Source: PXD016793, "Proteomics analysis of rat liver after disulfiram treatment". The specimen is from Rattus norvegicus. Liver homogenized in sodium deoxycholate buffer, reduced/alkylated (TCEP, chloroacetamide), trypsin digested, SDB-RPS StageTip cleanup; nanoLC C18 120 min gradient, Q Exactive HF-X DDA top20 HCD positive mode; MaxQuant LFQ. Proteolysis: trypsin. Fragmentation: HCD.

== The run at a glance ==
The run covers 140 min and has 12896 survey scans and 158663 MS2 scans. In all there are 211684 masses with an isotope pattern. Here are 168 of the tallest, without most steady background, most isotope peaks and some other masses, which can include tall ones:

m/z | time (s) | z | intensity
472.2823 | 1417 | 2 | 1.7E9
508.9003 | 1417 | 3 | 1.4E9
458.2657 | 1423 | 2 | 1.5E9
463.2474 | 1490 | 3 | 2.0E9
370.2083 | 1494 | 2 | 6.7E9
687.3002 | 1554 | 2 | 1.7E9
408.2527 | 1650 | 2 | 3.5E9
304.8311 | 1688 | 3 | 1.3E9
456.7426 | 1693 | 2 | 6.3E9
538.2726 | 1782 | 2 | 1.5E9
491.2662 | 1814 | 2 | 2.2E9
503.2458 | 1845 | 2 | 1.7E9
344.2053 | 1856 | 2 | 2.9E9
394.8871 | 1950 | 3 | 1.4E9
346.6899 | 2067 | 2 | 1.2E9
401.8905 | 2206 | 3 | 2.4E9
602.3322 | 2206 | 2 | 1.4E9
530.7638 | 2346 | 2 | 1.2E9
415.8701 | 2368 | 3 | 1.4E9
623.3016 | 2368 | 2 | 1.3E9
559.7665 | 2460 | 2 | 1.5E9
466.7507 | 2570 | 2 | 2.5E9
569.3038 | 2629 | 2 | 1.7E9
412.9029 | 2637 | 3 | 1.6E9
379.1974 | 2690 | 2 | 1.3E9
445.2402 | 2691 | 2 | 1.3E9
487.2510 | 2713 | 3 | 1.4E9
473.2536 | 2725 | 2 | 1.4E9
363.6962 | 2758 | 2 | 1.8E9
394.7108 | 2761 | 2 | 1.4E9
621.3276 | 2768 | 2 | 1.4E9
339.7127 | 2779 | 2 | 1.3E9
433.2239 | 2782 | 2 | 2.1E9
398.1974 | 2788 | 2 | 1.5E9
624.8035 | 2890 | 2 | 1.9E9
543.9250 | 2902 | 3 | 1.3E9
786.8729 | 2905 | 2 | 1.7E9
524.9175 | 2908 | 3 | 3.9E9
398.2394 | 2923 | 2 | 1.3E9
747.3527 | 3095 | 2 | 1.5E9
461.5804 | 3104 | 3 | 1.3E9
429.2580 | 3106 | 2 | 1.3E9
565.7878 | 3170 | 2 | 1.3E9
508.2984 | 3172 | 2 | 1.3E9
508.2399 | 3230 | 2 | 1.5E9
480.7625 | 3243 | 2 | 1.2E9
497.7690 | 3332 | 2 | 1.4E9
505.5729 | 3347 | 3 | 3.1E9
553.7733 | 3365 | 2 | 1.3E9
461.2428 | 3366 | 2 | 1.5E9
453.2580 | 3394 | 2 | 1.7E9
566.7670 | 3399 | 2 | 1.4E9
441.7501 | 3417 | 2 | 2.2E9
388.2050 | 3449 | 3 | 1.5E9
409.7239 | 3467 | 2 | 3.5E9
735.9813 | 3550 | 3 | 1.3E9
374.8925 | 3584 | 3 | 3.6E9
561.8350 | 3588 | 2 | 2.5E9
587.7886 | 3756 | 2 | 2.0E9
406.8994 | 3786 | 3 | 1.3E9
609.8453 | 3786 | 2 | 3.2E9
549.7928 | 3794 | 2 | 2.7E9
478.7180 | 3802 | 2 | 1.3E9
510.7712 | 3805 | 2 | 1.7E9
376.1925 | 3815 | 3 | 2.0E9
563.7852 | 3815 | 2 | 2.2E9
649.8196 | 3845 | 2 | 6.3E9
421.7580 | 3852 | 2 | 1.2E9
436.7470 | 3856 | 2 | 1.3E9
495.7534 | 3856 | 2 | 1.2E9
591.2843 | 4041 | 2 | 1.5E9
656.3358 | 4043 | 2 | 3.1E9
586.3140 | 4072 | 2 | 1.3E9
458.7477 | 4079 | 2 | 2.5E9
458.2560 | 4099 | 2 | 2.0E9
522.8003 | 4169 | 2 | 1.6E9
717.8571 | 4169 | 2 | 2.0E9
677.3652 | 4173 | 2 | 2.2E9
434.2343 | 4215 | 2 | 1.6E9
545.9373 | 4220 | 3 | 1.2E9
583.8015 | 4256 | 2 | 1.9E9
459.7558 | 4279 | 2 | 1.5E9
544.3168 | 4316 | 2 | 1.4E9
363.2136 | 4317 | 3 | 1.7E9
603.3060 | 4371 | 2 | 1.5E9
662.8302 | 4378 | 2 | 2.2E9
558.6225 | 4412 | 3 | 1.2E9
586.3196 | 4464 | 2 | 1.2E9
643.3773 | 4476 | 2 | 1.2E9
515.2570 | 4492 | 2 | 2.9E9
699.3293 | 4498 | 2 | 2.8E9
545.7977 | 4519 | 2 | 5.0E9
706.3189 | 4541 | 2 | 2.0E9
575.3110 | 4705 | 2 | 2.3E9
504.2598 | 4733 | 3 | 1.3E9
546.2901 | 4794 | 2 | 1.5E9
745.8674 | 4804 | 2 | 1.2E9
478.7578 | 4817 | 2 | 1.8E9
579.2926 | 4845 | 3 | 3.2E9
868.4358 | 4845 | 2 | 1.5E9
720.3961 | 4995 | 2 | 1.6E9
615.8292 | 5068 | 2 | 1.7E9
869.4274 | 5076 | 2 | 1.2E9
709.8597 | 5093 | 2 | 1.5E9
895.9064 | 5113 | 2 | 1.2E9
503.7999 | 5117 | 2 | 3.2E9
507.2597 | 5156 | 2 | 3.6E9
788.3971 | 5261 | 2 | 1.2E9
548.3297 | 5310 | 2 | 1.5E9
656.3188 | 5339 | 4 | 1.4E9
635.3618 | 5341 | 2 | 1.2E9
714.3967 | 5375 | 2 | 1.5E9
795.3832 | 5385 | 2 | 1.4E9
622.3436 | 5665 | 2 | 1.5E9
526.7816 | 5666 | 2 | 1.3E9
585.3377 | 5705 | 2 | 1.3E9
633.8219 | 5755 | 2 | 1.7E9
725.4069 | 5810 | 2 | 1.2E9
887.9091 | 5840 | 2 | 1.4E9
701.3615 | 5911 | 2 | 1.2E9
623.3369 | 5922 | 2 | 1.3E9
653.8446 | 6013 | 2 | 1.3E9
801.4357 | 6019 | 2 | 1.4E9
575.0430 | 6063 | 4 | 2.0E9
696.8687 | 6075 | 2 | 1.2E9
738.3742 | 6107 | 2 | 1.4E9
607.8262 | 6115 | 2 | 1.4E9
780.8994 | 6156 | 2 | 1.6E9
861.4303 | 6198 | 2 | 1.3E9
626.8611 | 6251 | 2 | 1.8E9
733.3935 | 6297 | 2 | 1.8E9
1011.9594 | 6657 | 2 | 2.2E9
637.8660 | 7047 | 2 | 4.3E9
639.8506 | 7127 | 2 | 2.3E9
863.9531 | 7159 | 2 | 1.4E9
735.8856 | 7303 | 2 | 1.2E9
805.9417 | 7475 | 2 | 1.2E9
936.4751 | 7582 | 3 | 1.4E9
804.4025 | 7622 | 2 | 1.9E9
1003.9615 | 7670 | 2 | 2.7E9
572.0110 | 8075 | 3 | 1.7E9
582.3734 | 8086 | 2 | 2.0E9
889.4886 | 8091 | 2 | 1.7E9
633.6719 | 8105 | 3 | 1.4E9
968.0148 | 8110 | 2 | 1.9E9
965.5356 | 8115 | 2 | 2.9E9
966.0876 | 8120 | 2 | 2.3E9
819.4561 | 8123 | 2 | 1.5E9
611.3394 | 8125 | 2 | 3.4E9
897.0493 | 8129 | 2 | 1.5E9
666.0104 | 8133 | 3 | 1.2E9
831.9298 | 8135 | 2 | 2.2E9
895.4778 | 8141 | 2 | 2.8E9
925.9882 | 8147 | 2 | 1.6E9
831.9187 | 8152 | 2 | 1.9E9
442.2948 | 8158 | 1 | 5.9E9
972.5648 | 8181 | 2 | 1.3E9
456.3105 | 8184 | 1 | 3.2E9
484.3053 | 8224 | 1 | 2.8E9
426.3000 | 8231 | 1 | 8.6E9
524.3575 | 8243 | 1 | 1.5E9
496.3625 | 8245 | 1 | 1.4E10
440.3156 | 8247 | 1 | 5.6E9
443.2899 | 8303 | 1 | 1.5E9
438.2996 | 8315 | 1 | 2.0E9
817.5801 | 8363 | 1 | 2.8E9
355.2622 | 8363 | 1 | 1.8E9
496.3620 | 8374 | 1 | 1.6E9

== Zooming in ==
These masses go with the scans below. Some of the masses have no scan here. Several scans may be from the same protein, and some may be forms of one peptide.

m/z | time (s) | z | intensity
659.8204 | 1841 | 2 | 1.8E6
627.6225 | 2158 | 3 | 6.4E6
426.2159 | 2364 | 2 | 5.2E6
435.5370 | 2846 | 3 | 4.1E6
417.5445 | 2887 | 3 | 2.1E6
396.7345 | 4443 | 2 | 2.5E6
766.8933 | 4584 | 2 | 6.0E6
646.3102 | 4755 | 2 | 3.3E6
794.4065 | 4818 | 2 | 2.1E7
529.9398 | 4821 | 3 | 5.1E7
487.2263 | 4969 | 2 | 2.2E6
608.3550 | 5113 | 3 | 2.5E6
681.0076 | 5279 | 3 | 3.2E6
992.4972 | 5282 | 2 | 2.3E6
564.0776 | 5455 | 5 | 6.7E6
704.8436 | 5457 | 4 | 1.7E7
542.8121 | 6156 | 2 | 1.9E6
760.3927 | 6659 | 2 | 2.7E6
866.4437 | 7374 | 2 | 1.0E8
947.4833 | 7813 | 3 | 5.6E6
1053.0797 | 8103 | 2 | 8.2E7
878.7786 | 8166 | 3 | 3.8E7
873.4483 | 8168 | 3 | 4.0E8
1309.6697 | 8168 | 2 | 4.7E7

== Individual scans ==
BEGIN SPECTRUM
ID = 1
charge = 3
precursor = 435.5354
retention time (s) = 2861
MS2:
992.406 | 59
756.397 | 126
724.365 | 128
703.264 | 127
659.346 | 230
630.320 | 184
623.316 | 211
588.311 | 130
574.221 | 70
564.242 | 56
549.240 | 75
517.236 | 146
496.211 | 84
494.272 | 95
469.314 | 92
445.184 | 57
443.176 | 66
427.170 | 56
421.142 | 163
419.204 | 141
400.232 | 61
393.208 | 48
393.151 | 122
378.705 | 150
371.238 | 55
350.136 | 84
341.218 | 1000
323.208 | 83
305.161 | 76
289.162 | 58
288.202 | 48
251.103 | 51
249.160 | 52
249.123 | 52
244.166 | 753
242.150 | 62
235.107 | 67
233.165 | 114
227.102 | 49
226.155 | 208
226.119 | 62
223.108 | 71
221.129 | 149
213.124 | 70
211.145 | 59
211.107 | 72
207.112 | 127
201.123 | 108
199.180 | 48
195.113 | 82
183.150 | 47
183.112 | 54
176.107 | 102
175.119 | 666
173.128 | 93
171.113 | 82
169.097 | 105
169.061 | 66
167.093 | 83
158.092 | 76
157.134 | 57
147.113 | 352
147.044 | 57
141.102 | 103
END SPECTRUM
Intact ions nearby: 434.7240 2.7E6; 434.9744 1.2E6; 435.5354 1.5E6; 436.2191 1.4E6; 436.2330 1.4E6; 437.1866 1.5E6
Putative peptide: SYH(+57.02)EEFNPPK
Posterior probability: 50%
Lower-ranked matches: (+57.02)-SYHEEFNPPK [20%]
Peak labels for the first candidate: 147.11 -> y1, 171.11 -> y3++, 223.11 -> a2, 226.16 -> y2-H2O, 244.17 -> y2, 251.10 -> b2, 323.21 -> y3-H2O, 341.22 -> y3, 427.17 -> b3-H2O, 445.18 -> b3, 574.22 -> b4, 703.26 -> b5

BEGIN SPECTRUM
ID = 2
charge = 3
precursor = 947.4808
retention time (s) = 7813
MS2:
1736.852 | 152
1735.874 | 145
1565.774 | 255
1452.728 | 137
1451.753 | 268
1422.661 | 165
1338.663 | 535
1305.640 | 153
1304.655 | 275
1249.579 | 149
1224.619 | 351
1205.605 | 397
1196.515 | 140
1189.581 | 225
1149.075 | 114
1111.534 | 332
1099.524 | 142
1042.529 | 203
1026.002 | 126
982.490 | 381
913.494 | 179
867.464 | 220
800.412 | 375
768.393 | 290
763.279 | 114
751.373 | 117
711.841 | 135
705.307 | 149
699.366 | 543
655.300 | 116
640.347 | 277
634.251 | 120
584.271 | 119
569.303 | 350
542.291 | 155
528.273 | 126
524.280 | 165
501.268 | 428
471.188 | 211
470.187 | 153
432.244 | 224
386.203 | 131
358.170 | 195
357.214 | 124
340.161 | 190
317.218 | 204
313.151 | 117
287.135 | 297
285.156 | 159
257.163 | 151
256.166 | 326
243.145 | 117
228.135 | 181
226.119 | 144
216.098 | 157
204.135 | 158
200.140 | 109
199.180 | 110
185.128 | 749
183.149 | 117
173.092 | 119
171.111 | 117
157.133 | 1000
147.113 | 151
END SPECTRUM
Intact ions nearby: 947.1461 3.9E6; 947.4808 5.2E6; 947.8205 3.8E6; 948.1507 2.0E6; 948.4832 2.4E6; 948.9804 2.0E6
Putative peptide: NKPEDPPSDTDILIVYELTPTPEQK picked at isotope +1
Posterior probability: 99%
Peak labels: 147.11 -> y1, 226.12 -> b2-NH3, 243.15 -> b2, 257.16 -> y2-H2O, 386.20 -> y3-H2O, 501.27 -> y4, 584.27 -> b5, 655.30 -> b12++, 699.37 -> y6, 711.84 -> b13++, 768.39 -> b14++, 800.41 -> y7, 913.49 -> y8, 1042.53 -> y9, 1196.52 -> b11, 1205.61 -> y10, 1304.66 -> y11, 1338.66 -> b24-NH3++, 1422.66 -> b13

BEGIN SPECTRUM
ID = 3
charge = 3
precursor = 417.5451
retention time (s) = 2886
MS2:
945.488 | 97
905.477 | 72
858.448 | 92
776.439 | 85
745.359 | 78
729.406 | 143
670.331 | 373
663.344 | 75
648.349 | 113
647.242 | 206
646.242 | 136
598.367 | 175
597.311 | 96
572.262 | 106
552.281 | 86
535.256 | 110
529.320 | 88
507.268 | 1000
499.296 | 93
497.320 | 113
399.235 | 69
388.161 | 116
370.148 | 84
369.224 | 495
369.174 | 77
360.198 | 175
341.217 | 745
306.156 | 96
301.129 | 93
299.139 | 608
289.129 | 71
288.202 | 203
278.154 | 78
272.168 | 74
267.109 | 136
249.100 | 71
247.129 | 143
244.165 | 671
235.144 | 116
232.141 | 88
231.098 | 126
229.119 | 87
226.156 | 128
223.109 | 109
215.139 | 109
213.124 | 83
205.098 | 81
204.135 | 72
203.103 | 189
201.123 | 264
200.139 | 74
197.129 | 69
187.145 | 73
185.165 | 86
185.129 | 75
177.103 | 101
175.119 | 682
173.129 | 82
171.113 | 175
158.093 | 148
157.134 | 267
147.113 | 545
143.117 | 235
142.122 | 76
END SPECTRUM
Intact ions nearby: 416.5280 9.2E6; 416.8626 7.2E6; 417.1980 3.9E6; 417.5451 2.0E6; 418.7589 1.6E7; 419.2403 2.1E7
Putative peptide: FGTSEMTKPPR
Posterior probability: 99%
Peak labels: 158.09 -> y1-NH3, 175.12 -> y1, 177.10 -> a2, 205.10 -> b2, 272.17 -> y2, 278.15 -> a3, 369.22 -> y3, 497.32 -> y4, 552.28 -> y10++, 598.37 -> y5, 729.41 -> y6, 858.45 -> y7, 945.49 -> y8

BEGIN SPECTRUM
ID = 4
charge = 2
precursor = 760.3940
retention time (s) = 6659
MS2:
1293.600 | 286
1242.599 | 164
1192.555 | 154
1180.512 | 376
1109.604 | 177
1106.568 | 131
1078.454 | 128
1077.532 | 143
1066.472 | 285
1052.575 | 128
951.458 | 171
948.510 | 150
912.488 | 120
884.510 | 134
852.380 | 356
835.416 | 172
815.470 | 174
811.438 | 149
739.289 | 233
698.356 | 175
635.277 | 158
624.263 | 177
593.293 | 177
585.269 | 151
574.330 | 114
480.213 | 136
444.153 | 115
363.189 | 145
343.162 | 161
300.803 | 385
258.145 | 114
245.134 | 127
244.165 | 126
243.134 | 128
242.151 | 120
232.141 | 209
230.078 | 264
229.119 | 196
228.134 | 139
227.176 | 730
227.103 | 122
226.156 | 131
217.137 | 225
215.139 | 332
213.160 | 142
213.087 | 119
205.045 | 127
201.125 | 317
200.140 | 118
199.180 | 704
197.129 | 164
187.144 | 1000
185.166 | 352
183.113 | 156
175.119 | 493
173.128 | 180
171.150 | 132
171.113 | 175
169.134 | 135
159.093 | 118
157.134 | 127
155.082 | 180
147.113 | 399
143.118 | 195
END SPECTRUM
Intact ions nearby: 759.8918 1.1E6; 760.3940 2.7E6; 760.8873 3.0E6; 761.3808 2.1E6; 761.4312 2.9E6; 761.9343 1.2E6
Putative peptide: LLINDVLDTC(+57.02)SEK
Posterior probability: 90%
Peak labels: 147.11 -> y1, 199.18 -> a2, 227.18 -> b2, 258.15 -> y2-H2O, 343.16 -> int. IND, 363.19 -> y3, 624.26 -> y5, 739.29 -> y6, 852.38 -> y7, 951.46 -> y8, 1066.47 -> y9, 1180.51 -> y10, 1293.60 -> y11

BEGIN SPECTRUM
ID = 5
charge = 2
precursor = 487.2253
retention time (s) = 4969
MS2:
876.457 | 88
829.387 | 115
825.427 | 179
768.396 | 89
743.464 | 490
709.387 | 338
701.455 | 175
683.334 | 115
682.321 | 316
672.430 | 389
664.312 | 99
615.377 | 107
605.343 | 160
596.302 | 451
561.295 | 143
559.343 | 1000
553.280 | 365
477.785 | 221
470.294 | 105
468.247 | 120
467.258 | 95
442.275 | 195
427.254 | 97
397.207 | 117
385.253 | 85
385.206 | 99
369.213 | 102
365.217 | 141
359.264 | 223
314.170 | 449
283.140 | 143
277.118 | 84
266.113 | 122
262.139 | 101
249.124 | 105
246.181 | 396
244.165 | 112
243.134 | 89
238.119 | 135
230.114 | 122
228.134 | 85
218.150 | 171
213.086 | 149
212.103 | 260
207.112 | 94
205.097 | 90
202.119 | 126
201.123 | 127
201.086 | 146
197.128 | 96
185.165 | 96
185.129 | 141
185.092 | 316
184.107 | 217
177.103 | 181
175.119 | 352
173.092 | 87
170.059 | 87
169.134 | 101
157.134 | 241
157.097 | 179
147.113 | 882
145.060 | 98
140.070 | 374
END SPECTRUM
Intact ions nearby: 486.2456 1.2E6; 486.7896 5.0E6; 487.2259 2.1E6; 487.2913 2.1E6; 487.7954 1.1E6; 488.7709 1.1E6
Putative peptide: SGFEGMFAK
Posterior probability: 99%
Peak labels: 145.06 -> b2, 147.11 -> y1, 201.12 -> y2-NH3, 218.15 -> y2, 365.22 -> y3, 553.28 -> y5, 664.31 -> y6-H2O, 682.32 -> y6, 829.39 -> y7
Probable co-eluting peptide: QTALAELVK [z=2] - 230.11 -> b2, 246.18 -> y2, 359.26 -> y3, 559.34 -> y5, 672.43 -> y6, 743.46 -> y7

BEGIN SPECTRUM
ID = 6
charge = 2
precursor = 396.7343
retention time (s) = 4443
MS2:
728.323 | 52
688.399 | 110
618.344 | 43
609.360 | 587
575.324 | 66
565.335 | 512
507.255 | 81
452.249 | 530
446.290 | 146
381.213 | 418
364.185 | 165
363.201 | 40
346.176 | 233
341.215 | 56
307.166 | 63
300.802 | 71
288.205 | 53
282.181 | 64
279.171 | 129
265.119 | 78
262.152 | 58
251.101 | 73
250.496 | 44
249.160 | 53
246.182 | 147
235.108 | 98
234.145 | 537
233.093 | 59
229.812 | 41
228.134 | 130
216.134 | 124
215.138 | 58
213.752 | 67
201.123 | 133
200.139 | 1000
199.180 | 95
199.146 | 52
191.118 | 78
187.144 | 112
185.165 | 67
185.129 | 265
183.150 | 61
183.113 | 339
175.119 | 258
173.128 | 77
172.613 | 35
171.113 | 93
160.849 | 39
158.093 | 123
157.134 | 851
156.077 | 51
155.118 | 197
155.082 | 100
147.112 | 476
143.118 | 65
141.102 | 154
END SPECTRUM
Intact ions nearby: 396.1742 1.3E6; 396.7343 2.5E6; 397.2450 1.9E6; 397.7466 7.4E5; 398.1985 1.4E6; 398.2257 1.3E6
Putative peptide: NLIAFSK
Posterior probability: 99%
Peak labels: 147.11 -> y1, 157.13 -> int. IA-CO, 185.13 -> int. IA, 200.14 -> a2, 216.13 -> y2-H2O, 228.13 -> b2, 234.15 -> y2, 235.11 -> int. FS, 341.22 -> b3, 363.20 -> y3-H2O, 364.19 -> y3-NH3, 381.21 -> y3, 452.25 -> y4, 565.34 -> y5

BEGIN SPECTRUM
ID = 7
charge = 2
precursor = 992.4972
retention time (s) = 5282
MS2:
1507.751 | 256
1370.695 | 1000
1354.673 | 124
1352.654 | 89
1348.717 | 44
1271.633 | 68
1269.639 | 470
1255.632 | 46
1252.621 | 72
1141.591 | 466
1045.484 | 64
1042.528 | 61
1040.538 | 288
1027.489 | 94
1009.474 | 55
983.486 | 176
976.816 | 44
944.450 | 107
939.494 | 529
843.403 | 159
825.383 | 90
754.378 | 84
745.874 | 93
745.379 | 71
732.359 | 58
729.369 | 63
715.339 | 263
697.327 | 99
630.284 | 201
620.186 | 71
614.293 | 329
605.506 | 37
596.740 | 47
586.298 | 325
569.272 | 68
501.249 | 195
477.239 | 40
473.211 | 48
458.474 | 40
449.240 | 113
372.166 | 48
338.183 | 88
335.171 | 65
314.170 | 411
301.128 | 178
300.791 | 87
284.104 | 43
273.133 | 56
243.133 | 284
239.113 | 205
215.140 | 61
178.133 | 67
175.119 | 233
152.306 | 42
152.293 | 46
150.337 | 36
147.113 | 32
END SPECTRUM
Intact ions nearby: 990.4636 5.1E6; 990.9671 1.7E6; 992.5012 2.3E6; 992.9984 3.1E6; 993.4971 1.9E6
Putative peptide: LEAYHTQTTPLVEYYR
Posterior probability: 99%
Peak labels: 175.12 -> y1, 215.14 -> a2, 239.11 -> int. HT, 243.13 -> b2, 273.13 -> int. YH-CO, 301.13 -> int. YH, 314.17 -> b3, 338.18 -> y2, 372.17 -> int. AYH, 449.24 -> a4, 473.21 -> int. AYHT, 477.24 -> b4, 501.25 -> y3, 586.30 -> a5, 614.29 -> b5, 630.28 -> y4, 697.33 -> b6-H2O, 715.34 -> b6, 729.37 -> y5, 745.38 -> y12-H2O++, 745.87 -> y12-NH3++, 754.38 -> y12++, 825.38 -> b7-H2O, 843.40 -> b7, 939.49 -> y7, 944.45 -> b8, 983.49 -> parent-H2O++, 1027.49 -> b9-H2O, 1040.54 -> y8, 1045.48 -> b9, 1141.59 -> y9, 1252.62 -> y10-NH3, 1255.63 -> b11, 1269.64 -> y10, 1370.70 -> y11, 1507.75 -> y12

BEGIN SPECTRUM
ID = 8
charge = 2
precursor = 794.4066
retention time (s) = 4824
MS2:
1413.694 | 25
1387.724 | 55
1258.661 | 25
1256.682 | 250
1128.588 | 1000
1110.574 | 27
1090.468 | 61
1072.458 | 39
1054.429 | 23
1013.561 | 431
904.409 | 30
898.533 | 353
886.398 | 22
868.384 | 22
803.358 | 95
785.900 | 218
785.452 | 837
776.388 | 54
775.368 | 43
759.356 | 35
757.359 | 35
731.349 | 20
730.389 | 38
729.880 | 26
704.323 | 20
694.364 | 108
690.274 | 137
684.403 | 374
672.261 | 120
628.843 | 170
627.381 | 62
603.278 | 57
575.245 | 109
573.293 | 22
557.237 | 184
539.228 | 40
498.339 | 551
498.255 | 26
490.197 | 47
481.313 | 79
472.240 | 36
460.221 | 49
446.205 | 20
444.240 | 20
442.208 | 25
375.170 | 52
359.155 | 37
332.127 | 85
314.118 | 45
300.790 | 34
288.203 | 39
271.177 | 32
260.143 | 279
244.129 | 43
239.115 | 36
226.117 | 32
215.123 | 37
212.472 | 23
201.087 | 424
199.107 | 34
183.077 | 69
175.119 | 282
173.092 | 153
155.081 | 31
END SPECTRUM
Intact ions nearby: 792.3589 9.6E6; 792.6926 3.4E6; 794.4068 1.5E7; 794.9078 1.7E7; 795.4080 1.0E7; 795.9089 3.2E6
Putative peptide: EAMKDDITGEPLIR
Posterior probability: 99%
Peak labels: 173.09 -> a2, 175.12 -> y1, 183.08 -> b2-H2O, 201.09 -> b2, 244.13 -> int. KD, 260.14 -> int. MK, 271.18 -> y2-NH3, 288.20 -> y2, 314.12 -> b3-H2O, 332.13 -> b3, 359.16 -> int. KDD, 375.17 -> int. MKD, 442.21 -> b4-H2O, 446.21 -> int. AMKD, 460.22 -> b4, 472.24 -> int. KDDI, 481.31 -> y4-NH3, 490.20 -> int. MKDD, 498.34 -> y4, 557.24 -> b5-H2O, 575.25 -> b5, 627.38 -> y5, 628.84 -> y11++, 672.26 -> b6-H2O, 684.40 -> y6, 690.27 -> b6, 694.36 -> y12++, 729.88 -> y13++, 775.37 -> a7, 785.45 -> y7, 785.90 -> parent-NH3++, 803.36 -> b7, 886.40 -> b8-H2O, 898.53 -> y8, 904.41 -> b8, 1013.56 -> y9, 1072.46 -> b10-H2O, 1090.47 -> b10, 1110.57 -> y10-H2O, 1128.59 -> y10, 1256.68 -> y11, 1387.72 -> y12, 1413.69 -> b13

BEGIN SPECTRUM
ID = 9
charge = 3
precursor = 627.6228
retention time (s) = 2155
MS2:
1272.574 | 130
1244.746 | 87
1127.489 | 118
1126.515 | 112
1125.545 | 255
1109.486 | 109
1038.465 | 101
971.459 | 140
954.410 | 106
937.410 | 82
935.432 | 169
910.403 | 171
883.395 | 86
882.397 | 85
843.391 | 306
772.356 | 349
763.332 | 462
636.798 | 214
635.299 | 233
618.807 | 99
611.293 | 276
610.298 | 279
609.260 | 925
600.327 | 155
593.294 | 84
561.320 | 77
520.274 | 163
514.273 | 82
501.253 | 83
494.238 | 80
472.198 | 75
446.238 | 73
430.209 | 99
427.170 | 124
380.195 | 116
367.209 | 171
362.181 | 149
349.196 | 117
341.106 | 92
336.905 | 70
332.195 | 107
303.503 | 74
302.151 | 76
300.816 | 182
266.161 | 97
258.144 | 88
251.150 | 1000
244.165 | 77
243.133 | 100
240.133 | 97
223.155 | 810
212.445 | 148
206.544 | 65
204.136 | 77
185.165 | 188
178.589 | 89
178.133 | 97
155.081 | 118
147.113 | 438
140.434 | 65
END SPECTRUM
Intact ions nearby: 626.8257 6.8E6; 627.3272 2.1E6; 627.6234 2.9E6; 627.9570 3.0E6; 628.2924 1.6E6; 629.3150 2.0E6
Putative peptide: HLENDPGFQAHDTSGQK
Posterior probability: 99%
Peak labels: 147.11 -> y1, 155.08 -> int. PG, 223.16 -> a2, 243.13 -> int. LE, 251.15 -> b2, 258.14 -> y2-NH3, 302.15 -> int. PGF, 332.20 -> y3, 362.18 -> b3-H2O, 380.20 -> b3, 430.21 -> int. PGFQ, 494.24 -> b4, 520.27 -> y5, 609.26 -> b5, 635.30 -> y6, 636.80 -> y12++, 763.33 -> b7, 772.36 -> y7, 843.39 -> y8, 910.40 -> b8, 954.41 -> y9-NH3, 971.46 -> y9, 1038.47 -> b9, 1109.49 -> b10, 1272.57 -> y12

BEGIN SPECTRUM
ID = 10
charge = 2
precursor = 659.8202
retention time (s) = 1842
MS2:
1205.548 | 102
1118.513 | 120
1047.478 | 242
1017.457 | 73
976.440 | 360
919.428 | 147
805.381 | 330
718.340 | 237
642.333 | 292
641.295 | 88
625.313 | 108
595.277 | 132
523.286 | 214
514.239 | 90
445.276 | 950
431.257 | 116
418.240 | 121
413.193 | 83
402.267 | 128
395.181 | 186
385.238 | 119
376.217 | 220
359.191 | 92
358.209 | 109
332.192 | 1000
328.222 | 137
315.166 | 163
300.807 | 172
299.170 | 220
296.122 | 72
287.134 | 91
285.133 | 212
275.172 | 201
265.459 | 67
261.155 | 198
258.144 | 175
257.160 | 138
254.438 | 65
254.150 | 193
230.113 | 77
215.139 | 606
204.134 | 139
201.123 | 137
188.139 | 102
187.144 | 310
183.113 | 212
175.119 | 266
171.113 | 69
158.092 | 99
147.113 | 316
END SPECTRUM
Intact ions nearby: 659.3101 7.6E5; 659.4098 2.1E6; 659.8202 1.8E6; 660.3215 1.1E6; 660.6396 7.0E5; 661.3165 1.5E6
Putative peptide: ISAAGNSGNESGVR
Posterior probability: 99%
Peak labels: 158.09 -> y1-NH3, 175.12 -> y1, 183.11 -> b2-H2O, 201.12 -> b2, 230.11 -> int. SAA, 254.15 -> b3-H2O, 257.16 -> y2-NH3, 287.13 -> int. SAAG, 418.24 -> y4, 641.30 -> b8-NH3, 718.34 -> y7, 805.38 -> y8, 919.43 -> y9, 976.44 -> y10, 1047.48 -> y11, 1118.51 -> y12, 1205.55 -> y13

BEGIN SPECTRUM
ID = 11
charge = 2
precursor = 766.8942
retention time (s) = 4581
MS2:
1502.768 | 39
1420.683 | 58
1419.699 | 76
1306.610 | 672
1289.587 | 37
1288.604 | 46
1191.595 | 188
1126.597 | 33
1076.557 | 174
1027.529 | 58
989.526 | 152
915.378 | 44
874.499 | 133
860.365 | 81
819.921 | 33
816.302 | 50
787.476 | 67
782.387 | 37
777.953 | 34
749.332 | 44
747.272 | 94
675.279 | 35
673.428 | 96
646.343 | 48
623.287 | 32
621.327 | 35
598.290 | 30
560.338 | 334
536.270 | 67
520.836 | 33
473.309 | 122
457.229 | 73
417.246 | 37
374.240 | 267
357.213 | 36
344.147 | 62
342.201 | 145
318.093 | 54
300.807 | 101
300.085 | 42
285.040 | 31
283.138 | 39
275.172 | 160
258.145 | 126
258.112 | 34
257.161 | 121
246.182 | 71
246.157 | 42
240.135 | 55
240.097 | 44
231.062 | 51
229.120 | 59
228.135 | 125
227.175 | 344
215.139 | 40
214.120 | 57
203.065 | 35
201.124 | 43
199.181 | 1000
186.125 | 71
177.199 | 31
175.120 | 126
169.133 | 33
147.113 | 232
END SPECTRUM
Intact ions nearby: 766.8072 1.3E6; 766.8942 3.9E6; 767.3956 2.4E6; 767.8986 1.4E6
Putative peptide: ILDDSDSNISVVQK
Posterior probability: 99%
Peak labels: 147.11 -> y1, 199.18 -> a2, 201.12 -> int. IS, 203.07 -> int. DS, 227.18 -> b2, 228.14 -> int. NI, 229.12 -> int. LD, 231.06 -> int. DD, 257.16 -> y2-H2O, 258.15 -> y2-NH3, 275.17 -> y2, 300.09 -> int. DDS-H2O, 318.09 -> int. DDS, 342.20 -> b3, 344.15 -> int. LDD, 357.21 -> y3-NH3, 374.24 -> y3, 457.23 -> b4, 473.31 -> y4, 560.34 -> y5, 673.43 -> y6, 787.48 -> y7, 860.37 -> b8, 874.50 -> y8, 989.53 -> y9, 1076.56 -> y10, 1191.60 -> y11, 1288.60 -> y12-H2O, 1289.59 -> y12-NH3, 1306.61 -> y12, 1419.70 -> y13

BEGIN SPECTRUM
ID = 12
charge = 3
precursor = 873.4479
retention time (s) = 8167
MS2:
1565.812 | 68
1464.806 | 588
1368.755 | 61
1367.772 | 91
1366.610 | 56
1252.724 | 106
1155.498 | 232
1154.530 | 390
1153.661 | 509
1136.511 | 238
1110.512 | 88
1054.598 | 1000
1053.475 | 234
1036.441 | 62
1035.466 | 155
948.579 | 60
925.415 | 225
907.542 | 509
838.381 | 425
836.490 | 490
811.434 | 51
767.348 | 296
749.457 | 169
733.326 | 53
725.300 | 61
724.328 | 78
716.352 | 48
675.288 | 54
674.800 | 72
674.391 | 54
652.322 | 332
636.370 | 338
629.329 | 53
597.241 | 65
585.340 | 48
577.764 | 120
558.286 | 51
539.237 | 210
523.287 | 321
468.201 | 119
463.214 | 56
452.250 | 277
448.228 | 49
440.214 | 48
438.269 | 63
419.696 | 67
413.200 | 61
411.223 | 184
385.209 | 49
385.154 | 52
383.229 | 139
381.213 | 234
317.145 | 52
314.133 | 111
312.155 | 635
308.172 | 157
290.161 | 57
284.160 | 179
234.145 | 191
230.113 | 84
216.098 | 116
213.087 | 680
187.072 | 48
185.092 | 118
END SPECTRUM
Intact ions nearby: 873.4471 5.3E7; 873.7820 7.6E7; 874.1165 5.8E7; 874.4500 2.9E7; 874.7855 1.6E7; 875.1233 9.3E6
Putative peptide: GIHC(+57.02)AIDASQTPDVVFASILAAFSK
Posterior probability: 99%
Peak labels: 185.09 -> int. PD-CO, 187.07 -> int. DA, 213.09 -> int. PD, 216.10 -> int. SQ, 230.11 -> int. QT, 234.15 -> y2, 290.16 -> b3-H2O, 308.17 -> b3, 312.16 -> int. PDV, 314.13 -> int. TPD, 317.15 -> int. SQT, 381.21 -> y3, 411.22 -> int. PDVV, 413.20 -> int. TPDV, 419.70 -> b8++, 452.25 -> y4, 463.21 -> b9++, 468.20 -> b4, 523.29 -> y5, 539.24 -> b5, 577.76 -> b11++, 629.33 -> int. PDVVFA, 636.37 -> y6, 652.32 -> b6, 674.80 -> b13-H2O++, 675.29 -> b13-NH3++, 724.33 -> b14-H2O++, 749.46 -> y7, 767.35 -> b7, 836.49 -> y8, 838.38 -> b8, 925.42 -> b9, 1035.47 -> b10-H2O, 1036.44 -> b10-NH3, 1053.48 -> b10, 1054.60 -> y10, 1136.51 -> b11-H2O, 1153.66 -> y11, 1154.53 -> b11, 1252.72 -> y12, 1366.61 -> b13, 1367.77 -> y13, 1464.81 -> y14

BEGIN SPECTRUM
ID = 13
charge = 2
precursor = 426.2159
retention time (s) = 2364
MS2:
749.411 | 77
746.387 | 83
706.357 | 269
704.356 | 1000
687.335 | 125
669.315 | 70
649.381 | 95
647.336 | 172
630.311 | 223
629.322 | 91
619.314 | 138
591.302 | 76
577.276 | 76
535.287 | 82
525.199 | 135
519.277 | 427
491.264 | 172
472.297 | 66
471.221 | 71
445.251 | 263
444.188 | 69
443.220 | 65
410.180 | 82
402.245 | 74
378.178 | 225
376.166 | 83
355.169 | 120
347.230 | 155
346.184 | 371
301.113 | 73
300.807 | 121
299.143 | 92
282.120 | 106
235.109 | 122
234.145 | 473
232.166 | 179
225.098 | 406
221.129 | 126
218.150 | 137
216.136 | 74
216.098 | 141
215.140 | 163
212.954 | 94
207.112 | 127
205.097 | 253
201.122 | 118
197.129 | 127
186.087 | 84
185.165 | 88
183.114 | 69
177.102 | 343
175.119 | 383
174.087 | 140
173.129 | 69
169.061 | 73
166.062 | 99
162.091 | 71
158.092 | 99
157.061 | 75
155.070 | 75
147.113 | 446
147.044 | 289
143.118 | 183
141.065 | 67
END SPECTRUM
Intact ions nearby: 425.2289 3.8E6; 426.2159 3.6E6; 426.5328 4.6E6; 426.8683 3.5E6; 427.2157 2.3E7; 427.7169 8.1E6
Putative peptide: FGQGDLSK
Posterior probability: 99%
Peak labels: 147.11 -> y1, 177.10 -> a2, 205.10 -> b2, 216.14 -> y2-H2O, 234.15 -> y2, 301.11 -> int. QGD, 347.23 -> y3, 519.28 -> y5, 629.32 -> y6-H2O, 630.31 -> y6-NH3, 647.34 -> y6, 687.34 -> y7-NH3, 704.36 -> y7

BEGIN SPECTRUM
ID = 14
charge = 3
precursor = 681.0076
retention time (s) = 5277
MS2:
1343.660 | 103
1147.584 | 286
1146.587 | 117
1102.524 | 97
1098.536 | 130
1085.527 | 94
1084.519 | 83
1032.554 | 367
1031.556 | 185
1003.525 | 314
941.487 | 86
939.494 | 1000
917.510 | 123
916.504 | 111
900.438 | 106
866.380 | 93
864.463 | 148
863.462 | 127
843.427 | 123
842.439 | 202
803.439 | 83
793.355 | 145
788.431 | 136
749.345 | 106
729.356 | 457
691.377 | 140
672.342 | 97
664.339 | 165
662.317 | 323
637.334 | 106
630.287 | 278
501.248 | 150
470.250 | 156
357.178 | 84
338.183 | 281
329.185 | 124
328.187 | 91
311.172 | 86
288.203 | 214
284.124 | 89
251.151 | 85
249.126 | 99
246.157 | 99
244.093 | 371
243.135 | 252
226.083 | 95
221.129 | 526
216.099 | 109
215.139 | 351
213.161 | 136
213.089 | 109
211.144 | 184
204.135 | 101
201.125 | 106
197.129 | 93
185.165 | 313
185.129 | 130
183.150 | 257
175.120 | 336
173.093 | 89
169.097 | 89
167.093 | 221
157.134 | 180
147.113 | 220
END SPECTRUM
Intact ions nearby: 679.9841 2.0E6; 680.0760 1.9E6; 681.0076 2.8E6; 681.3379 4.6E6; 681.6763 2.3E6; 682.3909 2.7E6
Against scan 7, the neutral mass is about 57.02 Da heavier. Shared peaks include scan 7's b2, y1, y2, y3, y4, y5 and y7. Shifted by that mass: that scan's b7 to 900.44, b9 to 1102.52.
Putative peptide: LEAYH(+57.02)TQTTPLVEYYR
Posterior probability: 65%
Peak labels: 175.12 -> y1, 215.14 -> a2, 243.14 -> b2, 338.18 -> y2, 470.25 -> y7++, 501.25 -> y3, 630.29 -> y4, 729.36 -> y5, 842.44 -> y6, 843.43 -> b14-H2O++, 900.44 -> b7, 939.49 -> y7, 1084.52 -> b9-H2O, 1085.53 -> b9-H2O 13C, 1102.52 -> b9

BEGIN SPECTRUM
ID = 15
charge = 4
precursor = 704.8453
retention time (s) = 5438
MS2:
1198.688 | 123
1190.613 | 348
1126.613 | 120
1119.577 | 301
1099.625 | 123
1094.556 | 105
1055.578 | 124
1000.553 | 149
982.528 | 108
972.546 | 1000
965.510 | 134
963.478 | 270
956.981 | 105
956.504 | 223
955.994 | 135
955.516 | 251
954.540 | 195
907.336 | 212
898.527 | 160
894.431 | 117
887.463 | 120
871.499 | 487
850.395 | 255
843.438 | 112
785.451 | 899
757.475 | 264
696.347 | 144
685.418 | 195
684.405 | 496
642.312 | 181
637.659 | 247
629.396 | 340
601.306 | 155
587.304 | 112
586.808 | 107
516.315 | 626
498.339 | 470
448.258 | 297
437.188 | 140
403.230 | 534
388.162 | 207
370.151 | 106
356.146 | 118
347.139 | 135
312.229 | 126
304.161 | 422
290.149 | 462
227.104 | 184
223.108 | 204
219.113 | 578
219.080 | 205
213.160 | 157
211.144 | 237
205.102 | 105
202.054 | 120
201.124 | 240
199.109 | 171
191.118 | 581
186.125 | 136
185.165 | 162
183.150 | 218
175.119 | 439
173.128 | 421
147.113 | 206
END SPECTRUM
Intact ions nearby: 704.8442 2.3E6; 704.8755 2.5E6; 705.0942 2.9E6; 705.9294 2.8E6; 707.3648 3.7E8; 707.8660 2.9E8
Against scan 8, this peptide measures about 1228.55 Da heavier. The peaks in common include scan 8's y1, y4, y6 and y7.
Putative peptide: SYHEEFNPPKEAMKDDITGEPLIR
Posterior probability: 90%
Peak labels: 175.12 -> y1, 223.11 -> a2, 370.15 -> b3-H2O, 388.16 -> b3, 498.34 -> y4, 684.41 -> y6, 785.45 -> y7, 955.52 -> y17++

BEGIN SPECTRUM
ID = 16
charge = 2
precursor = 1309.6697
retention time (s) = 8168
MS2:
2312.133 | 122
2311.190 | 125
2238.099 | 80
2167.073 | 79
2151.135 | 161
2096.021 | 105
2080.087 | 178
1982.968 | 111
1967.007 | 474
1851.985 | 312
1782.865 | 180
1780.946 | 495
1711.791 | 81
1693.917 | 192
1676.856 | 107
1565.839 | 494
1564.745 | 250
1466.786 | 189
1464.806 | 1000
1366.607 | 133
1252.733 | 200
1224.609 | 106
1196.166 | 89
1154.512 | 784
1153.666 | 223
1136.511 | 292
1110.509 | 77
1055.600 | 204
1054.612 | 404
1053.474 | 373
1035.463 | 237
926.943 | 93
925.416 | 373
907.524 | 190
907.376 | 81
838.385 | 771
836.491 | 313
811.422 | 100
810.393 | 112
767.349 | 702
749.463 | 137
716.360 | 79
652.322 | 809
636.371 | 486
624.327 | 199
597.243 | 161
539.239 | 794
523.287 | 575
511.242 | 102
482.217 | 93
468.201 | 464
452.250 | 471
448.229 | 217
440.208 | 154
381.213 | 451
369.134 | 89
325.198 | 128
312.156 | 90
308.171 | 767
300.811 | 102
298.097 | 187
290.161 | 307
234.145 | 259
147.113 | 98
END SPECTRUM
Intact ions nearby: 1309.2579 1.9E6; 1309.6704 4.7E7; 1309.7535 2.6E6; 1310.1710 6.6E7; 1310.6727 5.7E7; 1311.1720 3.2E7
Same neutral mass as scan 12, at another charge and at about the same time. The peaks in common include scan 12's y4, y5, y6, y7, y8, y11, y12 and y14.
Putative peptide: GIHC(+57.02)AIDASQTPDVVFASILAAFSK
Posterior probability: 99%
Peak labels: 147.11 -> y1, 234.15 -> y2, 290.16 -> b3-H2O, 298.10 -> int. HC(+57.02), 308.17 -> b3, 312.16 -> int. PDV, 369.13 -> int. HC(+57.02)A, 381.21 -> y3, 440.21 -> a4, 452.25 -> y4, 468.20 -> b4, 482.22 -> int. IHC(+57.02)A, 511.24 -> a5, 523.29 -> y5, 539.24 -> b5, 624.33 -> a6, 636.37 -> y6, 652.32 -> b6, 749.46 -> y7, 767.35 -> b7, 810.39 -> a8, 836.49 -> y8, 838.39 -> b8, 907.52 -> y9, 925.42 -> b9, 1035.46 -> b10-H2O, 1053.47 -> b10, 1136.51 -> b11-H2O, 1153.67 -> y11, 1154.51 -> b11, 1224.61 -> y23++, 1252.73 -> y12, 1366.61 -> b13, 1464.81 -> y14, 1564.75 -> b15, 1565.84 -> y15, 1693.92 -> y16, 1711.79 -> b16, 1780.95 -> y17, 1782.87 -> b17, 1851.99 -> y18, 1967.01 -> y19, 1982.97 -> b19, 2080.09 -> y20, 2096.02 -> b20, 2151.14 -> y21, 2167.07 -> b21, 2238.10 -> b22, 2311.19 -> y22

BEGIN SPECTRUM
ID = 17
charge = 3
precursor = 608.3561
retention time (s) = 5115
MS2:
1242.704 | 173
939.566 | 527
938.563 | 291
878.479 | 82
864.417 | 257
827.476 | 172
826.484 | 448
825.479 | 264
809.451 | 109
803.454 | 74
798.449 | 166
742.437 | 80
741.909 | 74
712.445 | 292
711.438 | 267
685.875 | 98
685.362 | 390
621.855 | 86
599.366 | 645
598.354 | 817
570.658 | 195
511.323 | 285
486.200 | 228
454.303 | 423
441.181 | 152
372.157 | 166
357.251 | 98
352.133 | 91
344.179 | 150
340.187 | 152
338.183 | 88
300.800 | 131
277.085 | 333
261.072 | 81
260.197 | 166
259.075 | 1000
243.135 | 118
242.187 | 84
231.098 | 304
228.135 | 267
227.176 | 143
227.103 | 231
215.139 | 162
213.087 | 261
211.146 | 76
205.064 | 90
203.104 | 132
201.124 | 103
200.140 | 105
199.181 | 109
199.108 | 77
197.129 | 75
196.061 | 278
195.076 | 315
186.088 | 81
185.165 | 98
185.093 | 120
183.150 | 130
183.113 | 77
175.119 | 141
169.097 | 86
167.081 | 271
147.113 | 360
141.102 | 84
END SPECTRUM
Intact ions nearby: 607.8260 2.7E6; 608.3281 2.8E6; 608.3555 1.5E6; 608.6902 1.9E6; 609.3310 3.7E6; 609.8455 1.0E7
Putative peptide: LPELKPVDKESEVVLK
Posterior probability: 90%
Peak labels: 147.11 -> y1, 183.15 -> a2, 211.15 -> b2, 242.19 -> y2-H2O, 260.20 -> y2, 340.19 -> b3, 621.86 -> y11++, 742.44 -> y13++, 798.45 -> y14-NH3++, 803.45 -> y7, 1242.70 -> y11
Probable co-eluting peptide: EM(+15.99)LNISGPPLK [z=2] - 277.09 -> b2, 357.25 -> y3, 454.30 -> y4, 511.32 -> y5, 598.35 -> y6, 711.44 -> y7, 825.48 -> y8, 938.56 -> y9

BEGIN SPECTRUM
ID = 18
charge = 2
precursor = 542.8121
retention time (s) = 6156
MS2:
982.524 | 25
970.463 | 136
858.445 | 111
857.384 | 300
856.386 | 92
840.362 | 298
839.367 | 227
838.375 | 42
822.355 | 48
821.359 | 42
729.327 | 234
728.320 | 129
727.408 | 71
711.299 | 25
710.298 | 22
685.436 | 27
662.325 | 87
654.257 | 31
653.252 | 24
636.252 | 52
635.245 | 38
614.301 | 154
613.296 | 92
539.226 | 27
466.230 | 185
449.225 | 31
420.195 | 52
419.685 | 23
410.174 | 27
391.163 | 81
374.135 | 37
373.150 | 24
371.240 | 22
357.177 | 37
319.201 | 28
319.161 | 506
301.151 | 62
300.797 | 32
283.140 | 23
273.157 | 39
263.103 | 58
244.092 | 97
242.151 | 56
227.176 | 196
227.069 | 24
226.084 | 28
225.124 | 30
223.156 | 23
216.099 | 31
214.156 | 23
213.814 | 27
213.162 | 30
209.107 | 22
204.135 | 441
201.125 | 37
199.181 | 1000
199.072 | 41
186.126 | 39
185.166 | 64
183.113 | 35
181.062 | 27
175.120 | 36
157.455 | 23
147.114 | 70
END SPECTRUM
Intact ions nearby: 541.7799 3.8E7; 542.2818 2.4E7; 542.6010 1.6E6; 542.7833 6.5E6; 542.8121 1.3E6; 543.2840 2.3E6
Putative peptide: LLMGDLAPVR
Posterior probability: 90%
Peak labels: 175.12 -> y1, 199.18 -> a2, 227.18 -> b2, 357.18 -> int. GDLA, 371.24 -> y3, 727.41 -> y7, 858.45 -> y8

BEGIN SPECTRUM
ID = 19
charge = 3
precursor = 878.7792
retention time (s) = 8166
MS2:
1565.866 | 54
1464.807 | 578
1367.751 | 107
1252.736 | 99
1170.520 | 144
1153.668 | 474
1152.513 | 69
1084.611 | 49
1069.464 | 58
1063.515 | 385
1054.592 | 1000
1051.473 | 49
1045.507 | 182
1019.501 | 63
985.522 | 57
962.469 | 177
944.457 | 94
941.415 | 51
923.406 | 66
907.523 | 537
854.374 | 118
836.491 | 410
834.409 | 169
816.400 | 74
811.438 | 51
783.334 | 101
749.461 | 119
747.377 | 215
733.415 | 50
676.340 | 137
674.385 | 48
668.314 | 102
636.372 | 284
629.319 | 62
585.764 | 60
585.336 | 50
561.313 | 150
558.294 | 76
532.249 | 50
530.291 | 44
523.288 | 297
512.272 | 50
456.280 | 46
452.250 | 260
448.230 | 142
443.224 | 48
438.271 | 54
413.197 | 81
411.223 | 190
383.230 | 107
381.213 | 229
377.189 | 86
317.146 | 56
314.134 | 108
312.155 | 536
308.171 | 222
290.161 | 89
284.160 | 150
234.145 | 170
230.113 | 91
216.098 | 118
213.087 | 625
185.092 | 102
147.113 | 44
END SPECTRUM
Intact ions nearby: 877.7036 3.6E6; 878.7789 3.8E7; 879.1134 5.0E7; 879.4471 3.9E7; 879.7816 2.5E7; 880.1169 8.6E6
Putative peptide: no confident match

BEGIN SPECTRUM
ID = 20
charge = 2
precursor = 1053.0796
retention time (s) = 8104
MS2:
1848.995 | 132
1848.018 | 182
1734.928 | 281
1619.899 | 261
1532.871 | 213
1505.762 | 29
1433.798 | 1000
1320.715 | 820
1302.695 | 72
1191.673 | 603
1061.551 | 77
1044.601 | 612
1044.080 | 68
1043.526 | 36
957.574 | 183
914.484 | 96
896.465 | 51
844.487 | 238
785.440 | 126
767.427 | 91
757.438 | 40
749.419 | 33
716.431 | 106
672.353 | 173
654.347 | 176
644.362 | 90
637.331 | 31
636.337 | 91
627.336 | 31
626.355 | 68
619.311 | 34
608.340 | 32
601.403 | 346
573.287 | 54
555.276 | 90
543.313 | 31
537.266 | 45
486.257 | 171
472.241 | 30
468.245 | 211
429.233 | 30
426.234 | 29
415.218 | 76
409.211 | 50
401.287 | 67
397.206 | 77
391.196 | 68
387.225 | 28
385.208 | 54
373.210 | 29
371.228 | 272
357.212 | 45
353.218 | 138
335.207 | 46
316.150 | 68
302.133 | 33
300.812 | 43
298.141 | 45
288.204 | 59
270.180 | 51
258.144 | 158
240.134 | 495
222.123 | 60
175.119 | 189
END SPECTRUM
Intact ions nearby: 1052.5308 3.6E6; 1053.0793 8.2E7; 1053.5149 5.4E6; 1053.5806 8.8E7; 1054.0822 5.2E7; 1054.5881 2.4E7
Putative peptide: EKLDSVIEFSIQDSLLIR
Posterior probability: 99%
Peak labels: 175.12 -> y1, 240.13 -> b2-H2O, 258.14 -> b2, 288.20 -> y2, 298.14 -> int. LDS-H2O, 302.13 -> int. DSV, 316.15 -> int. LDS, 353.22 -> b3-H2O, 357.21 -> int. KLD, 371.23 -> b3, 401.29 -> y3, 415.22 -> int. LDSV, 429.23 -> int. SVIE, 468.25 -> b4-H2O, 486.26 -> b4, 555.28 -> b5-H2O, 573.29 -> b5, 601.40 -> y5, 644.36 -> a6, 654.35 -> b6-H2O, 672.35 -> b6, 716.43 -> y6, 767.43 -> b7-H2O, 785.44 -> b7, 844.49 -> y7, 896.47 -> b8-H2O, 914.48 -> b8, 957.57 -> y8, 1044.08 -> parent-H2O++, 1044.60 -> y9, 1061.55 -> b9, 1191.67 -> y10, 1302.70 -> y11-H2O, 1320.72 -> y11, 1433.80 -> y12, 1532.87 -> y13, 1619.90 -> y14, 1734.93 -> y15, 1848.02 -> y16

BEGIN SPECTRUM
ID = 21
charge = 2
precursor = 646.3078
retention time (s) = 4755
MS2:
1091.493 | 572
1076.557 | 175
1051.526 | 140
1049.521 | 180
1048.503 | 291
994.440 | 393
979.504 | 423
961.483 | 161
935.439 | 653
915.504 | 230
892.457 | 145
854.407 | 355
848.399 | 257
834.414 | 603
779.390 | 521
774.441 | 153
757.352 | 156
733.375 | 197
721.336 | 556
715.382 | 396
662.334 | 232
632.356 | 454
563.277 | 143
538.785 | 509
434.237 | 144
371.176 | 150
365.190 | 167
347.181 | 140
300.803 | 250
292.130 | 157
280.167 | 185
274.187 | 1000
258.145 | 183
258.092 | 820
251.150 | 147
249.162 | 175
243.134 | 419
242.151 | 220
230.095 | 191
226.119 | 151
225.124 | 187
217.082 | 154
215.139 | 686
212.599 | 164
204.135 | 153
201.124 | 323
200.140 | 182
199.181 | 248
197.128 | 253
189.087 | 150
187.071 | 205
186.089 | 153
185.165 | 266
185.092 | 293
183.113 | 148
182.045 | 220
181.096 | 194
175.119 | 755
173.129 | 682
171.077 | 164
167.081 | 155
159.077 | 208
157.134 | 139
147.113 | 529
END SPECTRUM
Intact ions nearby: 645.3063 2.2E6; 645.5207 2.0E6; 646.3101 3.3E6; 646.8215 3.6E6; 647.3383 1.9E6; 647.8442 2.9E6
Putative peptide: SIPC(+57.02)IAC(+57.02)TDVR
Posterior probability: 99%
Peak labels: 173.13 -> a2, 175.12 -> y1, 183.11 -> b2-H2O, 201.12 -> b2, 274.19 -> y2, 280.17 -> b3-H2O, 371.18 -> int. IPC(+57.02), 721.34 -> y6, 834.41 -> y7, 994.44 -> y8, 1091.49 -> y9
Probable co-eluting peptide: TDPSIM(+15.99)GGMIVR [z=2] - 217.08 -> b2, 632.36 -> y6, 779.39 -> y7, 979.50 -> y9, 1076.56 -> y10

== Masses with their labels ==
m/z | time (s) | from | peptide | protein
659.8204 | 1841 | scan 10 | ISAAGNSGNESGVR | Ifih1
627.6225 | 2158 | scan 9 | HLENDPGFQAHDTSGQK | Ranbp2
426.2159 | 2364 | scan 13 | FGQGDLSK | Ranbp2
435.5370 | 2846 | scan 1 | SYH(+57.02)EEFNPPK (uncertain) | Ak2, if the peptide is right
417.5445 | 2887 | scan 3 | FGTSEMTKPPR | Ranbp2
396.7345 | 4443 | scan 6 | NLIAFSK | Ranbp2
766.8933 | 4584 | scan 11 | ILDDSDSNISVVQK | Ranbp2
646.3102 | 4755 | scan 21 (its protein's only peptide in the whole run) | SIPC(+57.02)IAC(+57.02)TDVR | Prkn (rests on one peptide)
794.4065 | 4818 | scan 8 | EAMKDDITGEPLIR | Ak2
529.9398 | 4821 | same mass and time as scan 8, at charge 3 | EAMKDDITGEPLIR | Ak2
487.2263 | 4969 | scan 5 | SGFEGMFAK | Ranbp2
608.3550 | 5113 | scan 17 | LPELKPVDKESEVVLK | Abcf3
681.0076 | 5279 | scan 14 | LEAYH(+57.02)TQTTPLVEYYR (uncertain) | Ak2, if the peptide is right
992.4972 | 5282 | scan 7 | LEAYHTQTTPLVEYYR | Ak2
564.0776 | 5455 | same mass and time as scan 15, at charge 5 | SYHEEFNPPKEAMKDDITGEPLIR | Ak2
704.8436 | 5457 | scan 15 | SYHEEFNPPKEAMKDDITGEPLIR | Ak2
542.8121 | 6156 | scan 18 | LLMGDLAPVR | Abcf3
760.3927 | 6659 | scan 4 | LLINDVLDTC(+57.02)SEK | Ifih1
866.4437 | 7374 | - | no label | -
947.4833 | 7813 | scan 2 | NKPEDPPSDTDILIVYELTPTPEQK picked at isotope +1 | Ranbp2
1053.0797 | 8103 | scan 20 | EKLDSVIEFSIQDSLLIR | Ak2
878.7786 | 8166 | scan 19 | no label | -
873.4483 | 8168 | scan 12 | GIHC(+57.02)AIDASQTPDVVFASILAAFSK | Ak2
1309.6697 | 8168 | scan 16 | GIHC(+57.02)AIDASQTPDVVFASILAAFSK | Ak2

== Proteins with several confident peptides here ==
- Scans 2, 3, 5, 6, 9, 11 and 13: 7 peptides of E3 SUMO-protein ligase RanBP2 (Ranbp2, A0A8I5YC36). These scans cover residues 721-734, 1453-1460, 1576-1595, 1791-1807, 2471-2477 and 2519-2543 of its 3114 residues.
- Scans 4 and 10: 2 peptides of Interferon-induced helicase C domain-containing protein 1 (Ifih1, A6HLW0). These scans cover residues 129-141 and 152-165 of its 1027 residues.
- Scans 7, 8, 12, 15, 16 and 20: 5 peptides of Adenylate kinase 2, mitochondrial (Ak2, P29410). These scans cover residues 120-137, 151-174, 187-202 and 205-229 of its 239 residues. Scans 1 and 14 may belong here too.
- Scans 17 and 18: 2 peptides of ATP-binding cassette sub-family F member 3 (Abcf3, Q66H39). These scans cover residues 464-479 and 537-546 of its 709 residues.